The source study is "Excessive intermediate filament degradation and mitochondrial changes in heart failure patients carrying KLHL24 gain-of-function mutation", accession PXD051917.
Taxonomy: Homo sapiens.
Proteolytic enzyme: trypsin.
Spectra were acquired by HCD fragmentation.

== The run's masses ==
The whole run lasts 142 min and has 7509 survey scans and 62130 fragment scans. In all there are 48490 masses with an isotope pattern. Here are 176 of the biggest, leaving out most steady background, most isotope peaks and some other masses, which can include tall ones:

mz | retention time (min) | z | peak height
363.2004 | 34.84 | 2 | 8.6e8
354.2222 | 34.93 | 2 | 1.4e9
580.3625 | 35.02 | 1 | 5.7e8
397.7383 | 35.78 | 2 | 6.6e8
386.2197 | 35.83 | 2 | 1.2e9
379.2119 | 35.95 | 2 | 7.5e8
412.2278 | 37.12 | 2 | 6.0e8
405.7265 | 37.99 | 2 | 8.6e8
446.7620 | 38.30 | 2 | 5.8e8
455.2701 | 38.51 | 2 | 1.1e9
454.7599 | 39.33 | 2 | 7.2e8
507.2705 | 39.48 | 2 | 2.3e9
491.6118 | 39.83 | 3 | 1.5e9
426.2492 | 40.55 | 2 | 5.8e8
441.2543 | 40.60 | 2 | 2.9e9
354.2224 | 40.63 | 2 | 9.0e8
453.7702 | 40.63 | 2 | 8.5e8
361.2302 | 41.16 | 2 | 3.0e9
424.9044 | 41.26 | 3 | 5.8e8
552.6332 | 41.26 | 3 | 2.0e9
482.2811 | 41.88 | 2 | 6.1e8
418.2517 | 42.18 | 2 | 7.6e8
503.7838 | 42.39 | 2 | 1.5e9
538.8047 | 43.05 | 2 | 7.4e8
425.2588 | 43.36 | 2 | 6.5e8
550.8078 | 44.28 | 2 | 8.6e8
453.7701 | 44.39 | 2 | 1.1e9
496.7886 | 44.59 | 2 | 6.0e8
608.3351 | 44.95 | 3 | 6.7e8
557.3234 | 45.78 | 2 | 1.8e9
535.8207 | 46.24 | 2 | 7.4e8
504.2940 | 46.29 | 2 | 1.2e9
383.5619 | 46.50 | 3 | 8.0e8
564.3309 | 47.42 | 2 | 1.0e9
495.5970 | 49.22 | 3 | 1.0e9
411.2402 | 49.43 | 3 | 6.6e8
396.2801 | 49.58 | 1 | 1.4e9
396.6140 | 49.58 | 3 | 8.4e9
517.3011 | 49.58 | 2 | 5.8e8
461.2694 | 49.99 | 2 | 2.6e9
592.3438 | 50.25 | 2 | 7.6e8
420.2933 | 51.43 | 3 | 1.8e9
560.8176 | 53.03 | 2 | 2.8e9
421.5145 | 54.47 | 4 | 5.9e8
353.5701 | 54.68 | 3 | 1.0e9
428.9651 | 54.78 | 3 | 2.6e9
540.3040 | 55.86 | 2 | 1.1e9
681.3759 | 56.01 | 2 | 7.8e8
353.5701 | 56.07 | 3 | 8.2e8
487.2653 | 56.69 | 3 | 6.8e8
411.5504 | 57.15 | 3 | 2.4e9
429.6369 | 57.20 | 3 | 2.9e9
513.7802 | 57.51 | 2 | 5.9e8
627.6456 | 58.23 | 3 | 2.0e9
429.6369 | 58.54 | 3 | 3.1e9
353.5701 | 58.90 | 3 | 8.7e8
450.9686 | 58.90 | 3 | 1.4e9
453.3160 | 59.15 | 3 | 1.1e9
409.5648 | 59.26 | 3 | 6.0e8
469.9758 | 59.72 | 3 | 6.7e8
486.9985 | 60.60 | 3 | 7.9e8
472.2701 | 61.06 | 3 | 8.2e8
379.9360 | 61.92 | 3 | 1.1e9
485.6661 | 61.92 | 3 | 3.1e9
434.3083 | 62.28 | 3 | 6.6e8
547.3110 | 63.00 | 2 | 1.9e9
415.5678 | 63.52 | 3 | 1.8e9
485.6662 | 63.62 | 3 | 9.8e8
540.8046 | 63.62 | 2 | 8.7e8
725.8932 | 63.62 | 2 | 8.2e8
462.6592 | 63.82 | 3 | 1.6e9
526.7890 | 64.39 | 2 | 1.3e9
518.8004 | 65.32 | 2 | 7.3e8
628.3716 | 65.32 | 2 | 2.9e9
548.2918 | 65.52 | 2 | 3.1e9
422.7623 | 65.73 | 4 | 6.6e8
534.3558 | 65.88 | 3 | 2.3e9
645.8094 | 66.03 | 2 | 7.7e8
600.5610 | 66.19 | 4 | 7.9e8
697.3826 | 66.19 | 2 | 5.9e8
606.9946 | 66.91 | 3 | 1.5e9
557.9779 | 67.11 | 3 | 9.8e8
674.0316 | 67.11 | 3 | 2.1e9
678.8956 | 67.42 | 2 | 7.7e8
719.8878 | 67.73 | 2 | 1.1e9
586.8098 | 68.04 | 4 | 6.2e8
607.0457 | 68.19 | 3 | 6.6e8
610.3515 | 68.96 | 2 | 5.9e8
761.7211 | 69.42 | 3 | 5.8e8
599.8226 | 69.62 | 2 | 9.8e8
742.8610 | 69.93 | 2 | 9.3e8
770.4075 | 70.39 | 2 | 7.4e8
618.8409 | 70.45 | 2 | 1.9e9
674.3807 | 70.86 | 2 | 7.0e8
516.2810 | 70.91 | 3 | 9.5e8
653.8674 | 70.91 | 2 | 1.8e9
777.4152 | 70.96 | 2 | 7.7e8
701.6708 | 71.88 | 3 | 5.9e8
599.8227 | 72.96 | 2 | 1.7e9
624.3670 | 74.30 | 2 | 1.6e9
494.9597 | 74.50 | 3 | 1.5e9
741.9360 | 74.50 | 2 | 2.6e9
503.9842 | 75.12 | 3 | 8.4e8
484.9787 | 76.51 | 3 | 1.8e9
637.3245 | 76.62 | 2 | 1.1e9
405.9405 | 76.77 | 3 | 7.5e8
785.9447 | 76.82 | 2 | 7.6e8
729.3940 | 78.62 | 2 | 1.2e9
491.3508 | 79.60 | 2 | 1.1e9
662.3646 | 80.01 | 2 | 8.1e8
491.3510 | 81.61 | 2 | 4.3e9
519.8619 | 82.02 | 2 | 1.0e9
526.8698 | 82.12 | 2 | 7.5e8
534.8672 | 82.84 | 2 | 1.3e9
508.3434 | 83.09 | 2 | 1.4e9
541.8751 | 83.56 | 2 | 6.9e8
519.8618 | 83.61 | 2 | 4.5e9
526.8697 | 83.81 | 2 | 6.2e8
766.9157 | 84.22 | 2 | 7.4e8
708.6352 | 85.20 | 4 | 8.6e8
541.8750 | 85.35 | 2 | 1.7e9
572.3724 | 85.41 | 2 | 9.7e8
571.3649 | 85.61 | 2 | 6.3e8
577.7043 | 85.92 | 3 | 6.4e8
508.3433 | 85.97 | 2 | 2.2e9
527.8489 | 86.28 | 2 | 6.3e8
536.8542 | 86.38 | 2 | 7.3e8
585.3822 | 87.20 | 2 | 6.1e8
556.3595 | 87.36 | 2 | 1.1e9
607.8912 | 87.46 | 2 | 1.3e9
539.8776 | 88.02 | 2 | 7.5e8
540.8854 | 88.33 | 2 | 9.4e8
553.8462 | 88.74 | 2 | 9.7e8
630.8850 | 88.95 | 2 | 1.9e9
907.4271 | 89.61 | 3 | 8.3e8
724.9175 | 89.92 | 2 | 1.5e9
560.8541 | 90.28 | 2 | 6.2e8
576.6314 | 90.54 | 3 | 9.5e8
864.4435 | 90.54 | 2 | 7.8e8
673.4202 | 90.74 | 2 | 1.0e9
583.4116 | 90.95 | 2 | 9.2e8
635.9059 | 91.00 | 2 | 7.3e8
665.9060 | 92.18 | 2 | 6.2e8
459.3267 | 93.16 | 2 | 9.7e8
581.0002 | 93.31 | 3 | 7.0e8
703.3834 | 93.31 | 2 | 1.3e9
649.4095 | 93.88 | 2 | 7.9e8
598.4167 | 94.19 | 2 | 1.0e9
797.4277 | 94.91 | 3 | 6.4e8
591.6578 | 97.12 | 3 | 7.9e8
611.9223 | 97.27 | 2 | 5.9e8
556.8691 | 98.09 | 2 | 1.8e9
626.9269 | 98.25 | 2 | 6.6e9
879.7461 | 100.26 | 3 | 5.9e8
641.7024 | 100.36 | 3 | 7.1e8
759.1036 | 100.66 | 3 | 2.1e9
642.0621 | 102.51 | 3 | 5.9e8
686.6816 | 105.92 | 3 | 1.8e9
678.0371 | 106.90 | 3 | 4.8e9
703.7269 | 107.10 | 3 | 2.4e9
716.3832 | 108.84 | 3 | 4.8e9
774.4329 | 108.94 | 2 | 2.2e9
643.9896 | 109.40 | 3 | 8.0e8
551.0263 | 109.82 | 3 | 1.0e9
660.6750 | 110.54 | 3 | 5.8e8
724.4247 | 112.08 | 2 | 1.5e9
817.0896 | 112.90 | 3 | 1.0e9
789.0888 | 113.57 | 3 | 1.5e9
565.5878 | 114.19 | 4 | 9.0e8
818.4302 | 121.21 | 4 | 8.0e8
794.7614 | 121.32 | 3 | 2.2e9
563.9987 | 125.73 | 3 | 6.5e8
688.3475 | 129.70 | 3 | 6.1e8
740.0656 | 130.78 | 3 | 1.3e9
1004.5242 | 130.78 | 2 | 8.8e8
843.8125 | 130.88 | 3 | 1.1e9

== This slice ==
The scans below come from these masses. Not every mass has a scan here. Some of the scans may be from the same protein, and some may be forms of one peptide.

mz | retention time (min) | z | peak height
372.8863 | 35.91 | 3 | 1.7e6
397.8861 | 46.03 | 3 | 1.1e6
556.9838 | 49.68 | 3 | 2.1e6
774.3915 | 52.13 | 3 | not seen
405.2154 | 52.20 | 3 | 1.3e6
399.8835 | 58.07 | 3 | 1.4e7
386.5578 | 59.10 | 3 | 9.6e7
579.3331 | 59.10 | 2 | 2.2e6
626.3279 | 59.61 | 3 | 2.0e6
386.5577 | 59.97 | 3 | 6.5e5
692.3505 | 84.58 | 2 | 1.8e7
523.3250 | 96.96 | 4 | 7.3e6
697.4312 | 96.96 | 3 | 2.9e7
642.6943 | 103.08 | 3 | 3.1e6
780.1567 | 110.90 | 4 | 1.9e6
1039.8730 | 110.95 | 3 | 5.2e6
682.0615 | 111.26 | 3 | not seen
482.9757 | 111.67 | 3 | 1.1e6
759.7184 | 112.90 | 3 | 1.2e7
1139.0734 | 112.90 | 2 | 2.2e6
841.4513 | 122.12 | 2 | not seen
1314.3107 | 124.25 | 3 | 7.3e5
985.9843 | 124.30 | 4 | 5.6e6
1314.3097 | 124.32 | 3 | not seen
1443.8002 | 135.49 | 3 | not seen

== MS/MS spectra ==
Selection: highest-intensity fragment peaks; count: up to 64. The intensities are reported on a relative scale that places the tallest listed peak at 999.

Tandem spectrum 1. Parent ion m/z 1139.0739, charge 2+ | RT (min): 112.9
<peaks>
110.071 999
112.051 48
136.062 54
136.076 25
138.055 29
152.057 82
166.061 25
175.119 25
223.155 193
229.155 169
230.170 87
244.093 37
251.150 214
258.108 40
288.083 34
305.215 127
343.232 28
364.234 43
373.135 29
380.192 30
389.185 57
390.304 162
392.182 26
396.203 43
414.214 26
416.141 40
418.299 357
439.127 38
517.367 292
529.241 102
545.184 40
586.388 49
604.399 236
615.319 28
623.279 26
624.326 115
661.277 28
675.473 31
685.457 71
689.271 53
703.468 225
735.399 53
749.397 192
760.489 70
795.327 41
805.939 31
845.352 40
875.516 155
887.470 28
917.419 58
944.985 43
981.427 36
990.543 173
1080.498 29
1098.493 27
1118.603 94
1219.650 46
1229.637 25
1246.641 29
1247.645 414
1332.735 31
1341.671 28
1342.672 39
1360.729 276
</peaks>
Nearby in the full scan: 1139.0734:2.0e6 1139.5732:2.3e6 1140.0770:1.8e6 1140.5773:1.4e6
Top candidate: [+304.2071]-IVSVGDDQEIHIYDC[+57.0215]PI 99%
Protein: Superkiller complex protein 8 (SKIC8, Q9GZS3)
Interpreted peaks:
229.16 → y2
389.19 → y3
917.42 → y7
418.30 → b1
517.37 → b2
604.40 → b3
703.47 → b4
760.49 → b5
875.52 → b6
990.54 → b7
1118.60 → b8
1247.65 → b9
1360.73 → b10
749.40 → b11^2+
805.94 → b12^2+
887.47 → b13^2+
944.99 → b14^2+
586.39 → b3-H2O
685.46 → b4-H2O
1229.64 → b9-H2O
390.30 → a1
675.47 → a4
1219.65 → a9
1332.74 → a10
223.16 → int(IH-CO)
244.09 → int(DQ)
251.15 → int(IH)
258.11 → int(QE)
288.08 → int(GDD)
364.23 → int(IHI)
373.14 → int(DQE)
380.19 → int(EIH)
392.18 → int(IYD)
414.21 → int(HIY)
416.14 → int(GDDQ)
439.13 → int(YDC[+57.0215])
529.24 → int(HIYD)
110.07 → imm H
136.08 → imm Y
305.22 → intact tag

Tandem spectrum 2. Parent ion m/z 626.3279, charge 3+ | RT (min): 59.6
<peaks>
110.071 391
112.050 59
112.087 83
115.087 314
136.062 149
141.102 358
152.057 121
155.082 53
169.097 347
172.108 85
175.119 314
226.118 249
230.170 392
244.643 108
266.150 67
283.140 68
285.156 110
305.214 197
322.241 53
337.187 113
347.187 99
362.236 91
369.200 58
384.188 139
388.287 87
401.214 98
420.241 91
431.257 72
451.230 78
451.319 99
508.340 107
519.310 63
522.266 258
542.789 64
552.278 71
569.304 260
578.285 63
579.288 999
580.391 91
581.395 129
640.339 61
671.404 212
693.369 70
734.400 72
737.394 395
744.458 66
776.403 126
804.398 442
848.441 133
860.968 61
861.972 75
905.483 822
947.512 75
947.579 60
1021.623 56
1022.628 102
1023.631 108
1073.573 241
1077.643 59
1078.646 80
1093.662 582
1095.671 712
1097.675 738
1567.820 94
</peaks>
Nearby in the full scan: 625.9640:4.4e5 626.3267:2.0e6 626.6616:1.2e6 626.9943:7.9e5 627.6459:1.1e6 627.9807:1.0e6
Top candidate: [+304.2071]-GC[+57.0215]GPQPAPAPAPAPER 99%
Protein: Microtubule cross-linking factor 2 (MTCL2, O94964)
Interpreted peaks:
175.12 → y1
401.21 → y3
569.30 → y5
285.16 → y5^2+
640.34 → y6
737.39 → y7
369.20 → y7^2+
905.48 → y9
1073.57 → y11
362.24 → b1
522.27 → b2
579.29 → b3
804.40 → b5
384.19 → y3-NH3
552.28 → y5-NH3
776.40 → a5
266.15 → int(PAP)
283.14 → int(GPQ)
337.19 → int(PAPA)
112.09 → imm R-NH3
305.21 → intact tag

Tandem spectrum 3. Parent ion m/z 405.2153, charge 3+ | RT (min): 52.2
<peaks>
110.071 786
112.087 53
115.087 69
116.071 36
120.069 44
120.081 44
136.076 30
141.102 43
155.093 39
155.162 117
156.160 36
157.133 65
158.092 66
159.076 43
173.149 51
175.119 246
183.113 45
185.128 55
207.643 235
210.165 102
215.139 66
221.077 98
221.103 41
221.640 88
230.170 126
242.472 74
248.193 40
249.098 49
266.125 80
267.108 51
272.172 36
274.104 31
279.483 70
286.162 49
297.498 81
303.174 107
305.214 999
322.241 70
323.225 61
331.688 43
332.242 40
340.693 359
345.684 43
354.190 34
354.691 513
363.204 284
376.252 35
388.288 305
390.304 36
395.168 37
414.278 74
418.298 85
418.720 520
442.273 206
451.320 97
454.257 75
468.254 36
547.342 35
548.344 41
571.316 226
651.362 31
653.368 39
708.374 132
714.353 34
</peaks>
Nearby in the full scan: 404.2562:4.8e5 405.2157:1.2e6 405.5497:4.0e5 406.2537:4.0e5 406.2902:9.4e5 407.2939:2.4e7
Top candidate: [+304.2071]-HEHQVM[+15.9949]L 80%
Protein: Non-POU domain-containing octamer-binding protein (NONO, Q15233), if the peptide is right
Interpreted peaks:
442.27 → b1
221.64 → b1^2+
571.32 → b2
286.16 → b2^2+
708.37 → b3
354.69 → b3^2+
418.72 → b4^2+
468.25 → b5^2+
215.14 → y2-CH4SO
345.68 → b3-H2O^2+
414.28 → a1
395.17 → int(EHQ)
110.07 → imm H
305.21 → intact tag

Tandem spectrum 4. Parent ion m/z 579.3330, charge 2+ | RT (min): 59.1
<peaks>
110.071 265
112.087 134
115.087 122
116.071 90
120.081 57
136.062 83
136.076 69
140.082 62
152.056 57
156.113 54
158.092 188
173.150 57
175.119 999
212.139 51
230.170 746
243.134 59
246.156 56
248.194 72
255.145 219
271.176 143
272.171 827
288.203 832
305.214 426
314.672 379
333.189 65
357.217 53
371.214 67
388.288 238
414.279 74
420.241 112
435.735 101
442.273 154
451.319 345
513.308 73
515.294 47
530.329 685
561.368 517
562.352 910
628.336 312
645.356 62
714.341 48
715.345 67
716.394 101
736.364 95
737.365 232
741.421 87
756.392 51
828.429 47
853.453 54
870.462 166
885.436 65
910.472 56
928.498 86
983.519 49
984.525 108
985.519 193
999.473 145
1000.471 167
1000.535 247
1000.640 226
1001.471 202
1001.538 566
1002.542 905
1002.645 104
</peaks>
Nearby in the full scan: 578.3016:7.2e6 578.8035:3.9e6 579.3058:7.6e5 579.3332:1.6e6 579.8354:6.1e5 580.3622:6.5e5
Top candidate: [+304.2071]-HADLEIR 99%
Protein: Major vault protein (MVP, Q14764)
Interpreted peaks:
175.12 → y1
288.20 → y2
530.33 → y4
645.36 → y5
716.39 → y6
442.27 → b1
513.31 → b2
628.34 → b3
741.42 → b4
371.21 → b4^2+
870.46 → b5
435.74 → b5^2+
158.09 → y1-NH3
271.18 → y2-NH3
314.67 → y5-NH3^2+
414.28 → a1
110.07 → imm H
112.09 → imm R-NH3
305.21 → intact tag

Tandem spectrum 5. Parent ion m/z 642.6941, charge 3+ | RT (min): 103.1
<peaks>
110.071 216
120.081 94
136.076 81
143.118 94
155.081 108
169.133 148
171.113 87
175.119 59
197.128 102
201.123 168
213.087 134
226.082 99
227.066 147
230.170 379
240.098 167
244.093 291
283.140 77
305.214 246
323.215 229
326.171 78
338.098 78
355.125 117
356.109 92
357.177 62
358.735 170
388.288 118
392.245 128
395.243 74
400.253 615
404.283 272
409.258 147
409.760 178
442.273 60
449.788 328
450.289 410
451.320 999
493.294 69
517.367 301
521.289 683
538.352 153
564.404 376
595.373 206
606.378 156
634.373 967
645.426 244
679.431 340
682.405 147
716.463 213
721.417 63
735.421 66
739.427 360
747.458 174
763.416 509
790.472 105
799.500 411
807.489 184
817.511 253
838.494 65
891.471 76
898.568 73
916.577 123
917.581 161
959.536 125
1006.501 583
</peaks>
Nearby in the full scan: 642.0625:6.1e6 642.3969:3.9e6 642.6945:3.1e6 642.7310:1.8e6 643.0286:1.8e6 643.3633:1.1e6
Top candidate: [+304.2071]-SEIEQDIQDLK[+304.2071] 99%
Protein: Ubiquitin carboxyl-terminal hydrolase 28 (USP28, Q96RU2)
Interpreted peaks:
451.32 → y1
564.40 → y2
679.43 → y3
807.49 → y4
392.25 → b1
521.29 → b2
634.37 → b3
763.42 → b4
891.47 → b5
1006.50 → b6
395.24 → y4-H2O^2+
493.29 → a2
606.38 → a3
735.42 → a4
357.18 → int(QDI)
305.21 → intact tag
Likely also present: [+304.2071]-VLQATVVAVGSGSK[+304.2071] (3+), giving b2 517.37, y2 538.35, y3 595.37, b3 645.43, y4 682.41, b4 716.46, y5 739.43, b5 817.51, y6 838.49, b6 916.58

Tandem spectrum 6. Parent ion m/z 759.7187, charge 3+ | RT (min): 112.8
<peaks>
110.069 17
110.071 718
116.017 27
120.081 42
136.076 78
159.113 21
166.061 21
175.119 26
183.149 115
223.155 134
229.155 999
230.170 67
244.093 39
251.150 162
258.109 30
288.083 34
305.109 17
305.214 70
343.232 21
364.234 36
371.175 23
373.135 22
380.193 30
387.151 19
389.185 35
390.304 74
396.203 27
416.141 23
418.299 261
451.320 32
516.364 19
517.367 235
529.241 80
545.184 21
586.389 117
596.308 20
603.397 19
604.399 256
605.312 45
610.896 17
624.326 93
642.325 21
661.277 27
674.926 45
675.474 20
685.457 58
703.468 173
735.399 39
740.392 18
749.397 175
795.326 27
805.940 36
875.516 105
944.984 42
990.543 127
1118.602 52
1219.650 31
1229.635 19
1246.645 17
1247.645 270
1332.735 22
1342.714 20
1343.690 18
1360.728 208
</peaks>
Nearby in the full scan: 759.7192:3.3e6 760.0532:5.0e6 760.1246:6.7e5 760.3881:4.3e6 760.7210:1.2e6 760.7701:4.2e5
The same neutral mass as scan 1, in a different charge state and at about the same time. Shared peaks include scan 1's b8, b9, b10, b11^2+, b12^2+, b14^2+, y2 and y3.
Top candidate: [+304.2071]-IVSVGDDQEIHIYDC[+57.0215]PI 99%
Protein: Superkiller complex protein 8 (SKIC8, Q9GZS3)
Interpreted peaks:
229.16 → y2
389.19 → y3
418.30 → b1
517.37 → b2
604.40 → b3
703.47 → b4
875.52 → b6
990.54 → b7
1118.60 → b8
1247.65 → b9
1360.73 → b10
749.40 → b11^2+
805.94 → b12^2+
944.98 → b14^2+
371.18 → y3-H2O
586.39 → b3-H2O
685.46 → b4-H2O
1229.64 → b9-H2O
1342.71 → b10-H2O
1343.69 → b10-NH3
740.39 → b11-H2O^2+
390.30 → a1
675.47 → a4
1219.65 → a9
1332.74 → a10
223.16 → int(IH-CO)
244.09 → int(DQ)
251.15 → int(IH)
258.11 → int(QE)
288.08 → int(GDD)
364.23 → int(IHI)
373.14 → int(DQE)
380.19 → int(EIH)
387.15 → int(VGDD)
416.14 → int(GDDQ)
529.24 → int(HIYD)
110.07 → imm H
136.08 → imm Y
305.21 → intact tag

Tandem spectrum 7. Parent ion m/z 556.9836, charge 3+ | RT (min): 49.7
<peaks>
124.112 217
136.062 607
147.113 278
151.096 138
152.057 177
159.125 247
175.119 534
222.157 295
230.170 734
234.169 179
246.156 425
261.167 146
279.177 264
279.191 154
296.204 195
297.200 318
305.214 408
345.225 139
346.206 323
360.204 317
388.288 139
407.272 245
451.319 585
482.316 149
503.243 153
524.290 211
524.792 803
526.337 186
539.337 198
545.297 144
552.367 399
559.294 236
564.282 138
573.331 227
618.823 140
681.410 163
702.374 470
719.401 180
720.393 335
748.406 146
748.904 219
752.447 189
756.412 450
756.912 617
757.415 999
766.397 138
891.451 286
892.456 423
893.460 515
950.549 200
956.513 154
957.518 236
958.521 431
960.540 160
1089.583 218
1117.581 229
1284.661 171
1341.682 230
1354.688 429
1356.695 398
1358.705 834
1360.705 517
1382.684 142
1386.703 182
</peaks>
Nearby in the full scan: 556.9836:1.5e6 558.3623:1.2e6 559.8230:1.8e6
Top candidate: [+304.2071]-REEPTAETK[+304.2071] 99%
Protein: tRNA (adenine(58)-N(1))-methyltransferase non-catalytic subunit TRM6 (TRMT6, Q9UJA5)
Interpreted peaks:
451.32 → y1
552.37 → y2
681.41 → y3
752.45 → y4
950.55 → y6
719.40 → b3
360.20 → b3^2+
1117.58 → b7
559.29 → b7^2+
573.33 → b2-NH3
702.37 → b3-NH3
1089.58 → a7
305.21 → intact tag

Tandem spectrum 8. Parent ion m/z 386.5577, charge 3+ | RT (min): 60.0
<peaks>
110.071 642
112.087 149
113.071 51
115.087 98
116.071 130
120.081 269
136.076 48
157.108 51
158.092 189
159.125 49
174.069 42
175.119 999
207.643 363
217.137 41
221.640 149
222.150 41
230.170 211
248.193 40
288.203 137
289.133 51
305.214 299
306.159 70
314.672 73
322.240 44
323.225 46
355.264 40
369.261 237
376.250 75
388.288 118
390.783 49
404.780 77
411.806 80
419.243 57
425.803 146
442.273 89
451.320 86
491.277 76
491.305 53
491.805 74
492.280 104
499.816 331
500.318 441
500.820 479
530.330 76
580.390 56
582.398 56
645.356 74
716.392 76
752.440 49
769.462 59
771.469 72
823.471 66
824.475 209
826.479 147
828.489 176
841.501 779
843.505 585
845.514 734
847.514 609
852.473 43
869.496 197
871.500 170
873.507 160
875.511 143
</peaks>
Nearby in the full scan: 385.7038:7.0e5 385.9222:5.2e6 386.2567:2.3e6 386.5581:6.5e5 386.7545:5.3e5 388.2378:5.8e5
The same neutral mass as scan 4, at another charge. Recurring here: scan 4's b1, y1, y2, y4, y5 and y6.
Top candidate: [+304.2071]-HADLEIR 95%
Protein: Major vault protein (MVP, Q14764)
Interpreted peaks:
175.12 → y1
288.20 → y2
530.33 → y4
645.36 → y5
716.39 → y6
442.27 → b1
221.64 → b1^2+
314.67 → b3^2+
492.28 → b6^2+
157.11 → y1-H2O
158.09 → y1-NH3
110.07 → imm H
112.09 → imm R-NH3
305.21 → intact tag

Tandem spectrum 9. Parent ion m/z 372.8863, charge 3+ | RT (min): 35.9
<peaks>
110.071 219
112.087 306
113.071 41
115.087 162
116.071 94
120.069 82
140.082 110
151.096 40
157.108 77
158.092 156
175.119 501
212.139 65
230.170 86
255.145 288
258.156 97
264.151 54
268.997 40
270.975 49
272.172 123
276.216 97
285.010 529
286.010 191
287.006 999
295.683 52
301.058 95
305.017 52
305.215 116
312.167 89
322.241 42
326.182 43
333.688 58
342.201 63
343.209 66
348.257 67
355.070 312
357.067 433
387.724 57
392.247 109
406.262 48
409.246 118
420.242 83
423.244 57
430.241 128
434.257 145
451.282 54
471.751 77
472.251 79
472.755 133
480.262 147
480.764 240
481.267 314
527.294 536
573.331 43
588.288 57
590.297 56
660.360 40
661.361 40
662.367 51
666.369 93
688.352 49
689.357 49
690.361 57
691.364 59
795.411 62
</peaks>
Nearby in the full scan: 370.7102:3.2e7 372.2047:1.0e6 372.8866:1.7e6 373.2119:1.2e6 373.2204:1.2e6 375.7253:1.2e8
Top candidate: [+304.2071]-ERPSAPR 99%
Protein: NF-kappa-B-activating protein (NKAP, Q8N5F7)
Interpreted peaks:
175.12 → y1
272.17 → y2
343.21 → y3
430.24 → y4
527.29 → y5
264.15 → y5^2+
342.20 → y6^2+
434.26 → b1
295.68 → b2^2+
387.72 → b4^2+
423.24 → b5^2+
157.11 → y1-H2O
158.09 → y1-NH3
255.15 → y2-NH3
326.18 → y3-NH3
666.37 → y6-NH3
333.69 → y6-NH3^2+
573.33 → b2-NH3
406.26 → a1
112.09 → imm R-NH3
305.22 → intact tag

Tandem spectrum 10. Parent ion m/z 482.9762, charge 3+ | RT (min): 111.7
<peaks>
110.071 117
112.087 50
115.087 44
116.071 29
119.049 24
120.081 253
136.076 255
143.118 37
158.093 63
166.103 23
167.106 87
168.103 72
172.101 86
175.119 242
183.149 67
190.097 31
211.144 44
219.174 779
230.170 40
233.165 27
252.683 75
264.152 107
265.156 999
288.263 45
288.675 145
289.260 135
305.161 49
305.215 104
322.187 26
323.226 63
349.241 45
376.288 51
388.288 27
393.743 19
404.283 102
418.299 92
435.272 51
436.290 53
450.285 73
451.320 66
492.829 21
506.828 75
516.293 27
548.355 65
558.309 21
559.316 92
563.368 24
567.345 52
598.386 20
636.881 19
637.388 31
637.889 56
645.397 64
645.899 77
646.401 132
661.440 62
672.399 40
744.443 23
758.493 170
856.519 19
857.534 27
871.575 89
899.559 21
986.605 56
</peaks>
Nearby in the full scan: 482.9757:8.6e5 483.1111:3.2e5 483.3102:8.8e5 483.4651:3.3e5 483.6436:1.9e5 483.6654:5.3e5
Top candidate: [+304.2071]-RDLPLLLFR 99%
Protein: D-3-phosphoglycerate dehydrogenase (PHGDH, O43175)
Interpreted peaks:
175.12 → y1
322.19 → y2
435.27 → y3
548.36 → y4
661.44 → y5
758.49 → y6
871.58 → y7
436.29 → y7^2+
986.61 → y8
288.68 → b2^2+
393.74 → b4^2+
899.56 → b5
450.29 → b5^2+
506.83 → b6^2+
563.37 → b7^2+
158.09 → y1-NH3
305.16 → y2-NH3
559.32 → b2-NH3
672.40 → b3-NH3
112.09 → imm R-NH3
120.08 → imm F
305.22 → intact tag

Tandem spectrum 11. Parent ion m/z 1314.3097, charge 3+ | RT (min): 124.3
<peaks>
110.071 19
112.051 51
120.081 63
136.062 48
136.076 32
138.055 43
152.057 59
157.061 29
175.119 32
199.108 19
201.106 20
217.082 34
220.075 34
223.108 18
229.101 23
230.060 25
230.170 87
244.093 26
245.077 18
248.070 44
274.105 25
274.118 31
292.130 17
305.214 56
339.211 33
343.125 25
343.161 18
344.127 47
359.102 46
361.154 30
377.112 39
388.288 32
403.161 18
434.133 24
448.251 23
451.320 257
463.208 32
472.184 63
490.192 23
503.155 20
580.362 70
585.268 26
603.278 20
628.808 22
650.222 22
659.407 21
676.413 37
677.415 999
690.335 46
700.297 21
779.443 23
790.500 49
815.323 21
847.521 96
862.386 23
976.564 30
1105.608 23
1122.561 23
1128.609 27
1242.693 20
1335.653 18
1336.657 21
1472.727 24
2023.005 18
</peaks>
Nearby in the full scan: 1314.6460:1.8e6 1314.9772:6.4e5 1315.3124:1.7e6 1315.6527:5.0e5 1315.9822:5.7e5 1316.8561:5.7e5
Top candidate: C[+57.0215]SEGSFLLTTFPRPVTVEPMDQLDDEEGLPEK[+304.2071] 90%
Protein: Non-POU domain-containing octamer-binding protein (NONO, Q15233)
Interpreted peaks:
451.32 → y1
580.36 → y2
677.42 → y3
339.21 → y3^2+
790.50 → y4
847.52 → y5
976.56 → y6
1105.61 → y7
1335.65 → y9
248.07 → b2
377.11 → b3
434.13 → b4
659.41 → y3-H2O
230.06 → b2-H2O
359.10 → b3-H2O
503.16 → b5-H2O
650.22 → b6-H2O
220.08 → a2
201.11 → int(PM-CO)
217.08 → int(SE)
229.10 → int(PM)
244.09 → int(DQ)
245.08 → int(DE)
274.11 → int(SEG)
274.12 → int(GSF-H2O)
292.13 → int(GSF)
344.13 → int(PMD)
472.18 → int(PMDQ)
585.27 → int(PMDQL)
700.30 → int(PMDQLD)
120.08 → imm F
305.21 → intact tag
1336.66 → y9 isotope

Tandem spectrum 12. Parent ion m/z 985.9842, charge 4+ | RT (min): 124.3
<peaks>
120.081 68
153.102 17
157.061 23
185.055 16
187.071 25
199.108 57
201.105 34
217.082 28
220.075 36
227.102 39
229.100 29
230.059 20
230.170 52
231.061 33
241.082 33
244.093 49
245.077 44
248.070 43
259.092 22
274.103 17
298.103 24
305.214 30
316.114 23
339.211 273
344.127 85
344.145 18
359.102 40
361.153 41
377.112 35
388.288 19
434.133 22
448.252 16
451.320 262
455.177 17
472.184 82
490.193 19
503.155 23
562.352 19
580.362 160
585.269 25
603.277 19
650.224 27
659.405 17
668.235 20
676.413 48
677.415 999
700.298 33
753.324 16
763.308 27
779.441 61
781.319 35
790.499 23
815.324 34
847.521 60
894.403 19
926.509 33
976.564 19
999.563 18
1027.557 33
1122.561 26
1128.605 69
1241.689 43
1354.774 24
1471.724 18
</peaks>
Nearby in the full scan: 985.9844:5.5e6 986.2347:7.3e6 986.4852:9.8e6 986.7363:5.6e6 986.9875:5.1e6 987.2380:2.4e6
The same neutral mass as scan 11, in a different charge state and at about the same time. The peaks in common include scan 11's b4, y1, y2, y3, y3^2+, y4, y5 and y6.
Top candidate: C[+57.0215]SEGSFLLTTFPRPVTVEPMDQLDDEEGLPEK[+304.2071] 90%
Protein: Non-POU domain-containing octamer-binding protein (NONO, Q15233)
Interpreted peaks:
451.32 → y1
580.36 → y2
677.42 → y3
339.21 → y3^2+
790.50 → y4
847.52 → y5
976.56 → y6
248.07 → b2
377.11 → b3
434.13 → b4
668.24 → b6
781.32 → b7
894.40 → b8
562.35 → y2-H2O
659.41 → y3-H2O
230.06 → b2-H2O
359.10 → b3-H2O
503.16 → b5-H2O
650.22 → b6-H2O
763.31 → b7-H2O
220.08 → a2
753.32 → a7
187.07 → int(EG)
199.11 → int(EP-CO)
201.11 → int(PM-CO)
217.08 → int(SE)
227.10 → int(EP)
229.10 → int(PM)
231.06 → int(DD)
241.08 → int(EE-H2O)
244.09 → int(DQ)
245.08 → int(DE)
259.09 → int(EE)
274.10 → int(SEG)
298.10 → int(EEG-H2O)
316.11 → int(EEG)
344.13 → int(PMD)
344.15 → int(LDD)
472.18 → int(PMDQ)
585.27 → int(PMDQL)
700.30 → int(PMDQLD)
120.08 → imm F
305.21 → intact tag

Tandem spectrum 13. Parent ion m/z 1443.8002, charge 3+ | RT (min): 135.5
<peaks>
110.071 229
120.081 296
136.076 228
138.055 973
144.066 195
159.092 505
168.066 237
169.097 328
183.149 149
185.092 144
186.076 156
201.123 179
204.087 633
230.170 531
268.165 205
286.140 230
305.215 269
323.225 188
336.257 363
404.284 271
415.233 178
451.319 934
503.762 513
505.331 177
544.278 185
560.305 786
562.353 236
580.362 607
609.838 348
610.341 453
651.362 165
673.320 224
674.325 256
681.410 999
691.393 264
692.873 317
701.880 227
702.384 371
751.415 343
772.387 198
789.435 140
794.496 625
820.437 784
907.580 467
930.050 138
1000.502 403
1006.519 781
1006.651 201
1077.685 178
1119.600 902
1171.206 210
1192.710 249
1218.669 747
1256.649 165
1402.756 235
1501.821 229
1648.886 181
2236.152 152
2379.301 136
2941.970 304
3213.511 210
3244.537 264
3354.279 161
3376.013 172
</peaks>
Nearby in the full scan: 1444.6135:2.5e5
Top candidate: [+304.2071]-VTGEEWLVTTVGAYLPAVFEEVLDLVDAVILTEK[+304.2071] as its M+2 isotope 90%
Protein: Major vault protein (MVP, Q14764)
Interpreted peaks:
451.32 → y1
580.36 → y2
681.41 → y3
794.50 → y4
907.58 → y5
1006.65 → y6
1077.69 → y7
1192.71 → y8
404.28 → b1
505.33 → b2
562.35 → b3
691.39 → b4
820.44 → b5
1006.52 → b6
1119.60 → b7
1218.67 → b8
1402.76 → b10-H2O
1501.82 → b11-H2O
169.10 → int(PA)
201.12 → int(VT)
268.17 → int(PAV)
286.14 → int(VDA)
415.23 → int(PAVF)
544.28 → int(PAVFE)
673.32 → int(PAVFEE)
120.08 → imm F
136.08 → imm Y
159.09 → imm W
305.22 → intact tag
674.33 → int(PAVFEE) isotope

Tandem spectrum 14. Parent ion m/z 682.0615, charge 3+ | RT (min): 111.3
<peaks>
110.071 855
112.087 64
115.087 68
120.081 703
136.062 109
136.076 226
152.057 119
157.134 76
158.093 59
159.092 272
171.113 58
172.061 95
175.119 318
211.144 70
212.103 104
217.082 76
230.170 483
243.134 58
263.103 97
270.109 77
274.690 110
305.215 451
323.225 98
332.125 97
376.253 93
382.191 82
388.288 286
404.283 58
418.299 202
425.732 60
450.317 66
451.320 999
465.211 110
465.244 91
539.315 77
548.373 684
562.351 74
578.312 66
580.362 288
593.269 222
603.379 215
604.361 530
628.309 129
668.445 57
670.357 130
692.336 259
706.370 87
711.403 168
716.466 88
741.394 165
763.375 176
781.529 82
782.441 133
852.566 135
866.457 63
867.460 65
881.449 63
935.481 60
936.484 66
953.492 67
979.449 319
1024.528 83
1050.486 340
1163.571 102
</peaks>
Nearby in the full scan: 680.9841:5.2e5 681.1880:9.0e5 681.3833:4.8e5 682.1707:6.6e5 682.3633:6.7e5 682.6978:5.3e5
Top candidate: [+304.2071]-C[+57.0215]YLHTNVALVAPLLR 99%
Protein: Vam6/Vps39-like protein (VPS39, Q96JC1)
Interpreted peaks:
175.12 → y1
668.45 → y6
781.53 → y7
852.57 → y8
465.24 → b1
628.31 → b2
741.39 → b3
158.09 → y1-NH3
110.07 → imm H
112.09 → imm R-NH3
136.08 → imm Y
305.22 → intact tag

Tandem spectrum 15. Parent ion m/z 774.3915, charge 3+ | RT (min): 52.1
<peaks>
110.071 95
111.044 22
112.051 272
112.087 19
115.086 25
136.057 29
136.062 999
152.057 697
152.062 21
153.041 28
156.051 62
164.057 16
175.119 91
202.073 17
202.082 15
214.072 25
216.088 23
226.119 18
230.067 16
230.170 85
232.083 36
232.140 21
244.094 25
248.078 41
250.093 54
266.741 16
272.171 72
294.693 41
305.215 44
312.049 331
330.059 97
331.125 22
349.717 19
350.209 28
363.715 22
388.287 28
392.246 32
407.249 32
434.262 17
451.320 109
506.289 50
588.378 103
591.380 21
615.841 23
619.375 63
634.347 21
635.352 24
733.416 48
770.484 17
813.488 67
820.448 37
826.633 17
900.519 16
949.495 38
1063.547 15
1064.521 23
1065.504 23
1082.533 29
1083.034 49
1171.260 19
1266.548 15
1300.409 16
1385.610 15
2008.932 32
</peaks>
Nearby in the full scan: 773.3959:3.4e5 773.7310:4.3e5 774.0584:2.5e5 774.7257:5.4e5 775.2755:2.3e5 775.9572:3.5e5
Top candidate: [+304.2071]-SGGINSEDQDNSPQHK[+304.2071] 99%
Protein: Protein phosphatase 1 regulatory subunit 3A (PPP1R3A, Q16821)
Interpreted peaks:
451.32 → y1
588.38 → y2
294.69 → y2^2+
813.49 → y4
407.25 → y4^2+
900.52 → y5
392.25 → b1
506.29 → b3
619.38 → b4
733.42 → b5
820.45 → b6
949.50 → b7
1064.52 → b8
350.21 → y3-NH3^2+
591.38 → a4
110.07 → imm H
305.22 → intact tag

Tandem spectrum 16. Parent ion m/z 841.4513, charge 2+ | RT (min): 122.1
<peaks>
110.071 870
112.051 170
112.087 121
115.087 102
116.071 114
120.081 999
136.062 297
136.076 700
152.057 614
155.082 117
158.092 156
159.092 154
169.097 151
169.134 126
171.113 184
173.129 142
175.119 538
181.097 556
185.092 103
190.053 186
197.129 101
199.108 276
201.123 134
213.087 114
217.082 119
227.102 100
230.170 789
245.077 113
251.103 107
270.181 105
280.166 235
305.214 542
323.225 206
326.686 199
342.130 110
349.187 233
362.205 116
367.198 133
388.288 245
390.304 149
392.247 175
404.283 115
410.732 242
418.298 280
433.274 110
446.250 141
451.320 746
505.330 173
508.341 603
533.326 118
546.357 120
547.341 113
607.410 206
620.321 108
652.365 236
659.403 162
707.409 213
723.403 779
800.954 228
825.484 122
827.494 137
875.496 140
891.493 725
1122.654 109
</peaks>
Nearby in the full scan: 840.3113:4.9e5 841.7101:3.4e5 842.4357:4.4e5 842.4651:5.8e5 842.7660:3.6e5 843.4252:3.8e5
Top candidate: unassigned

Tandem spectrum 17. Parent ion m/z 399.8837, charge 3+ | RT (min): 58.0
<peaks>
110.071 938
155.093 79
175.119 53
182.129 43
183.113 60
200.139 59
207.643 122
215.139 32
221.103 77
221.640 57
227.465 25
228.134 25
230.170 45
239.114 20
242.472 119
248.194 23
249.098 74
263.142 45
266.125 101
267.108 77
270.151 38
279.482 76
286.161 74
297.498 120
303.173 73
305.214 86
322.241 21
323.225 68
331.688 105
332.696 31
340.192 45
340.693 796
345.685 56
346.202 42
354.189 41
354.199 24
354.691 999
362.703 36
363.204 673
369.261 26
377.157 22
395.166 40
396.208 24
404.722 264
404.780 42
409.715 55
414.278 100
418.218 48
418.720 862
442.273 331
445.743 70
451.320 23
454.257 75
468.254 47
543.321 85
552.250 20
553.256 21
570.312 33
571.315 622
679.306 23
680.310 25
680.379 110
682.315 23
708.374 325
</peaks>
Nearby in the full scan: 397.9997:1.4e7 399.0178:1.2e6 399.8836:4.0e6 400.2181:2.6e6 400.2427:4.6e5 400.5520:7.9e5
Top candidate: [+304.2071]-HEHQVML 70%
Protein: Non-POU domain-containing octamer-binding protein (NONO, Q15233), if the peptide is right
Interpreted peaks:
263.14 → y2
442.27 → b1
221.64 → b1^2+
571.32 → b2
286.16 → b2^2+
708.37 → b3
354.69 → b3^2+
418.72 → b4^2+
468.25 → b5^2+
345.69 → b3-H2O^2+
409.72 → b4-H2O^2+
414.28 → a1
543.32 → a2
680.38 → a3
200.14 → int(QV-CO)
228.13 → int(QV)
239.11 → int(EH-CO)
249.10 → int(EH-H2O)
266.13 → int(HQ)
267.11 → int(EH)
377.16 → int(EHQ-H2O)
395.17 → int(EHQ)
110.07 → imm H
305.21 → intact tag

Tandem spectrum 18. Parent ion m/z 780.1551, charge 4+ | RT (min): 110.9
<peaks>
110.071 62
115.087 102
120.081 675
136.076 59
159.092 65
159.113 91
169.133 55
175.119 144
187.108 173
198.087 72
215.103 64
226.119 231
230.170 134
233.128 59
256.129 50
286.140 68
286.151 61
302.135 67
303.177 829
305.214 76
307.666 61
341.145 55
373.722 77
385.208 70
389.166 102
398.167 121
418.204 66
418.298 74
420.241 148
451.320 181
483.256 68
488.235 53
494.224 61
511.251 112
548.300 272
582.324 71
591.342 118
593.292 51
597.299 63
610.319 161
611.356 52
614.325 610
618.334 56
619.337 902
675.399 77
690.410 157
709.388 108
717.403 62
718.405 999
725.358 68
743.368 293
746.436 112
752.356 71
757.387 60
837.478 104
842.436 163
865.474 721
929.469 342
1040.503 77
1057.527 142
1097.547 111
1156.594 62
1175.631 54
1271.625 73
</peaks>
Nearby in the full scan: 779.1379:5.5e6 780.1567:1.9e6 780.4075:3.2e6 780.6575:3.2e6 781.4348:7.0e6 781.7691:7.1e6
Top candidate: [+304.2071]-DQAVFPQN[+0.9840]GLVVSSVDVQSVEPVDQR 85%
Protein: Major vault protein (MVP, Q14764)
Interpreted peaks:
175.12 → y1
303.18 → y2
418.20 → y3
614.33 → y5
307.67 → y5^2+
743.37 → y6
842.44 → y7
929.47 → y8
1057.53 → y9
1156.59 → y10
1271.63 → y11
420.24 → b1
548.30 → b2
619.34 → b3
718.41 → b4
865.47 → b5
286.15 → y2-NH3
597.30 → y5-NH3
725.36 → y6-H2O
1040.50 → y9-NH3
591.34 → a3
690.41 → a4
837.48 → a5
159.11 → int(VS-CO)
187.11 → int(VS)
215.10 → int(VD)
226.12 → int(PQ)
286.14 → int(N[+0.9840]GL)
302.14 → int(SVD)
341.15 → int(PQN[+0.9840])
385.21 → int(N[+0.9840]GLV)
389.17 → int(SSVD)
398.17 → int(PQN[+0.9840]G)
511.25 → int(PQN[+0.9840]GL)
610.32 → int(PQN[+0.9840]GLV)
120.08 → imm F
305.21 → intact tag

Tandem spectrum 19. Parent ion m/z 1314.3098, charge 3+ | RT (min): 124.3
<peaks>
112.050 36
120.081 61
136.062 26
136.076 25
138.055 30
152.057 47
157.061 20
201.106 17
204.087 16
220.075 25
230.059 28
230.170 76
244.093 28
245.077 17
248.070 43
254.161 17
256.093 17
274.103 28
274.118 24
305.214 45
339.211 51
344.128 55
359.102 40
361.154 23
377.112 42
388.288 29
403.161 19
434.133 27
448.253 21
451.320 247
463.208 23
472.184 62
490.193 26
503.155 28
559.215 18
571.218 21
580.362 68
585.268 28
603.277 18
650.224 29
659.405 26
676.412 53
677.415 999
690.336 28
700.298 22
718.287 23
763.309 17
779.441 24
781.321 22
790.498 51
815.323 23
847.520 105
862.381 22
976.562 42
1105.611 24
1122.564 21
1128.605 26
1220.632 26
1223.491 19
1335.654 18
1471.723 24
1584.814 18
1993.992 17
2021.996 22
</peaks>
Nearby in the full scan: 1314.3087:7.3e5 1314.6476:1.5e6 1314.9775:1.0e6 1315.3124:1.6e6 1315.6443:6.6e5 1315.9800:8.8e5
The same neutral mass as scan 12, in a different charge state and at about the same time. Recurring here: that scan's b7, y1, y2, y3, y3^2+, y4, y5 and y6.
Top candidate: C[+57.0215]SEGSFLLTTFPRPVTVEPMDQLDDEEGLPEK[+304.2071] 90%
Protein: Non-POU domain-containing octamer-binding protein (NONO, Q15233)
Interpreted peaks:
451.32 → y1
580.36 → y2
677.42 → y3
339.21 → y3^2+
790.50 → y4
847.52 → y5
976.56 → y6
1105.61 → y7
1220.63 → y8
1335.65 → y9
248.07 → b2
377.11 → b3
434.13 → b4
781.32 → b7
2022.00 → b18
659.41 → y3-H2O
230.06 → b2-H2O
359.10 → b3-H2O
503.16 → b5-H2O
650.22 → b6-H2O
763.31 → b7-H2O
220.08 → a2
1993.99 → a18
244.09 → int(DQ)
245.08 → int(DE)
254.16 → int(PR)
256.09 → int(SEG-H2O)
274.10 → int(SEG)
344.13 → int(PMD)
472.18 → int(PMDQ)
585.27 → int(PMDQL)
700.30 → int(PMDQLD)
120.08 → imm F
305.21 → intact tag

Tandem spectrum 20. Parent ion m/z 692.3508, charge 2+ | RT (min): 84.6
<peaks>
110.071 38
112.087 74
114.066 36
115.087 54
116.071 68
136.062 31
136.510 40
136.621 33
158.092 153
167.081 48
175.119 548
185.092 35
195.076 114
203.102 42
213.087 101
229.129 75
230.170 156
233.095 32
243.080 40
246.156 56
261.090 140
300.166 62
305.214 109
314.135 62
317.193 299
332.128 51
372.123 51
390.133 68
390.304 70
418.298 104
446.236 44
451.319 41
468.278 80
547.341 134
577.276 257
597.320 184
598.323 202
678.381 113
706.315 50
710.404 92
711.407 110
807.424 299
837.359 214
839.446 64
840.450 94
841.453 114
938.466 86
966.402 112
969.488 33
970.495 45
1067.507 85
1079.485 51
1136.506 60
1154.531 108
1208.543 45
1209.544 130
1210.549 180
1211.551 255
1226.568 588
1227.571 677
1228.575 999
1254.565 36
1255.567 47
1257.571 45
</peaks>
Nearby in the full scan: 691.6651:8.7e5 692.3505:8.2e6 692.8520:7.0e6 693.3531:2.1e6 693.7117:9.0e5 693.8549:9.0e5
Top candidate: [+304.2071]-LEMEMEAAR 99%
Protein: Non-POU domain-containing octamer-binding protein (NONO, Q15233)
Interpreted peaks:
175.12 → y1
246.16 → y2
317.19 → y3
446.24 → y4
577.28 → y5
706.32 → y6
837.36 → y7
966.40 → y8
418.30 → b1
547.34 → b2
678.38 → b3
807.42 → b4
938.47 → b5
1067.51 → b6
158.09 → y1-NH3
229.13 → y2-NH3
300.17 → y3-NH3
390.30 → a1
332.13 → int(MEA)
372.12 → int(EME-H2O)
390.13 → int(EME)
112.09 → imm R-NH3
305.21 → intact tag

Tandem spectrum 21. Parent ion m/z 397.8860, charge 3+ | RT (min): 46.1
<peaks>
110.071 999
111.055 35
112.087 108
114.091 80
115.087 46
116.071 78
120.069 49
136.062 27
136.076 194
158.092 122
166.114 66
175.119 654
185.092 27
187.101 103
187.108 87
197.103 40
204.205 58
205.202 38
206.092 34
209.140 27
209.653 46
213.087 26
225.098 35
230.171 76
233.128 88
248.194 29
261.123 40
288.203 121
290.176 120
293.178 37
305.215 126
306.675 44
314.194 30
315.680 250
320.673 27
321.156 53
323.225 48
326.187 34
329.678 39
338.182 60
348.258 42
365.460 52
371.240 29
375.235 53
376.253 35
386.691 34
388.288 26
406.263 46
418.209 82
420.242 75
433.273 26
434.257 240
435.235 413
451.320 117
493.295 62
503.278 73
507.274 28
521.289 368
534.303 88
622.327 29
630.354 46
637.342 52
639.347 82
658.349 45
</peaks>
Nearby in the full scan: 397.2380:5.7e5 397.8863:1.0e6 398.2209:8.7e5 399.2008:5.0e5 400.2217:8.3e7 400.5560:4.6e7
Top candidate: [+304.2071]-ESHVPYR 99%
Protein: Kinesin-like protein KIFC1 (KIFC1, Q9BW19)
Interpreted peaks:
175.12 → y1
338.18 → y2
435.24 → y3
534.30 → y4
434.26 → b1
521.29 → b2
658.35 → b3
329.68 → b3^2+
158.09 → y1-NH3
321.16 → y2-NH3
418.21 → y3-NH3
503.28 → b2-H2O
320.67 → b3-H2O^2+
406.26 → a1
493.30 → a2
630.35 → a3
197.10 → int(SH-CO)
225.10 → int(SH)
233.13 → int(PY-CO)
261.12 → int(PY)
110.07 → imm H
112.09 → imm R-NH3
136.08 → imm Y
305.22 → intact tag

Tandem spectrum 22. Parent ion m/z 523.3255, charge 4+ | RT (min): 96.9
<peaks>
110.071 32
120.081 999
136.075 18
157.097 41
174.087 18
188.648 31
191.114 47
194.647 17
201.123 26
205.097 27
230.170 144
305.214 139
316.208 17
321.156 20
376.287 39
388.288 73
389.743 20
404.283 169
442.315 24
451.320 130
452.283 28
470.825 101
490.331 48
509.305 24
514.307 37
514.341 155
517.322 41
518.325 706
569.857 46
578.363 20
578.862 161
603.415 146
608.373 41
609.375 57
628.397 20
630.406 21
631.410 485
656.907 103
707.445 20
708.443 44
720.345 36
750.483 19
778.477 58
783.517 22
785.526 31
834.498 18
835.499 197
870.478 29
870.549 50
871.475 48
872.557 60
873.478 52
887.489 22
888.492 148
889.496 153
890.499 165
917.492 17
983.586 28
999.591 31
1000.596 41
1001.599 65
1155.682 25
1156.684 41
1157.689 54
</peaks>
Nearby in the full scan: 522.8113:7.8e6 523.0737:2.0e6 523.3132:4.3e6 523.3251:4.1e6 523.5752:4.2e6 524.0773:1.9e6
Top candidate: [+304.2071]-VNIFGVESGK[+304.2071]K[+304.2071] 99%
Protein: Superkiller complex protein 8 (SKIC8, Q9GZS3)
Interpreted peaks:
451.32 → y1
442.32 → y2^2+
470.83 → y3^2+
514.34 → y4^2+
578.86 → y5^2+
628.40 → y6^2+
656.91 → y7^2+
404.28 → b1
518.33 → b2
631.41 → b3
778.48 → b4
835.50 → b5
569.86 → y5-H2O^2+
376.29 → a1
490.33 → a2
603.42 → a3
750.48 → a4
157.10 → int(GV)
205.10 → int(FG)
120.08 → imm F
305.21 → intact tag

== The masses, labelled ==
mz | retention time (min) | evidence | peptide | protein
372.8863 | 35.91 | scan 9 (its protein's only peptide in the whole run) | [+304.2071]-ERPSAPR | NKAP (rests on one peptide)
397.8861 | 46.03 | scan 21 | [+304.2071]-ESHVPYR | KIFC1
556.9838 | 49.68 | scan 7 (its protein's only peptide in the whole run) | [+304.2071]-REEPTAETK[+304.2071] | TRMT6 (rests on one peptide)
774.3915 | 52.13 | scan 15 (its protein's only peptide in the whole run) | [+304.2071]-SGGINSEDQDNSPQHK[+304.2071] | PPP1R3A (rests on one peptide)
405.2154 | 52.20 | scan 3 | [+304.2071]-HEHQVM[+15.9949]L (uncertain) | NONO, if the peptide is right
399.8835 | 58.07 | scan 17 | [+304.2071]-HEHQVML (uncertain) | NONO, if the peptide is right
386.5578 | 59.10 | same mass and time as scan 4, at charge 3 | [+304.2071]-HADLEIR | MVP
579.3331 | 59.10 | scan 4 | [+304.2071]-HADLEIR | MVP
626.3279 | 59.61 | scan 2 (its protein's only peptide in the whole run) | [+304.2071]-GC[+57.0215]GPQPAPAPAPAPER | MTCL2 (rests on one peptide)
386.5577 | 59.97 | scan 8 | [+304.2071]-HADLEIR | MVP
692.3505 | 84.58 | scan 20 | [+304.2071]-LEMEMEAAR | NONO
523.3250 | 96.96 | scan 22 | [+304.2071]-VNIFGVESGK[+304.2071]K[+304.2071] | SKIC8
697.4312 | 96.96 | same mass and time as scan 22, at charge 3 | [+304.2071]-VNIFGVESGK[+304.2071]K[+304.2071] | SKIC8
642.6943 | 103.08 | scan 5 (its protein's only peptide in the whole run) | [+304.2071]-SEIEQDIQDLK[+304.2071] | USP28 (rests on one peptide)
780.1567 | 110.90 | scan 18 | [+304.2071]-DQAVFPQN[+0.9840]GLVVSSVDVQSVEPVDQR | MVP
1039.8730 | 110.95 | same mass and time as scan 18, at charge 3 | [+304.2071]-DQAVFPQN[+0.9840]GLVVSSVDVQSVEPVDQR | MVP
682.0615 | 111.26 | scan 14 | [+304.2071]-C[+57.0215]YLHTNVALVAPLLR | VPS39
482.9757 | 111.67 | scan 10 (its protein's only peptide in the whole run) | [+304.2071]-RDLPLLLFR | PHGDH (rests on one peptide)
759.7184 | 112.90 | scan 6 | [+304.2071]-IVSVGDDQEIHIYDC[+57.0215]PI | SKIC8
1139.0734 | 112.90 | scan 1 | [+304.2071]-IVSVGDDQEIHIYDC[+57.0215]PI | SKIC8
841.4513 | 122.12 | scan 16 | not assigned | -
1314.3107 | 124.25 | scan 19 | C[+57.0215]SEGSFLLTTFPRPVTVEPMDQLDDEEGLPEK[+304.2071] | NONO
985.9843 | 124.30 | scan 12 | C[+57.0215]SEGSFLLTTFPRPVTVEPMDQLDDEEGLPEK[+304.2071] | NONO
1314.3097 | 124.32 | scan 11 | C[+57.0215]SEGSFLLTTFPRPVTVEPMDQLDDEEGLPEK[+304.2071] | NONO
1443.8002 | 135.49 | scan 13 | [+304.2071]-VTGEEWLVTTVGAYLPAVFEEVLDLVDAVILTEK[+304.2071] as its M+2 isotope | MVP

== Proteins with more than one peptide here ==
- Scans 1, 6 and 22: 2 peptides of Superkiller complex protein 8 (SKIC8, Q9GZS3). These scans cover residues 130-140 and 289-305 of its 305 residues.
- Scans 4, 8, 13 and 18: 3 peptides of Major vault protein (MVP, Q14764). These scans cover residues 85-91, 191-224 and 624-649 of its 893 residues.
- Scans 11, 12, 19 and 20: 2 peptides of Non-POU domain-containing octamer-binding protein (NONO, Q15233). These scans cover residues 208-239 and 296-304 of its 471 residues. Scans 3 and 17 may belong here too.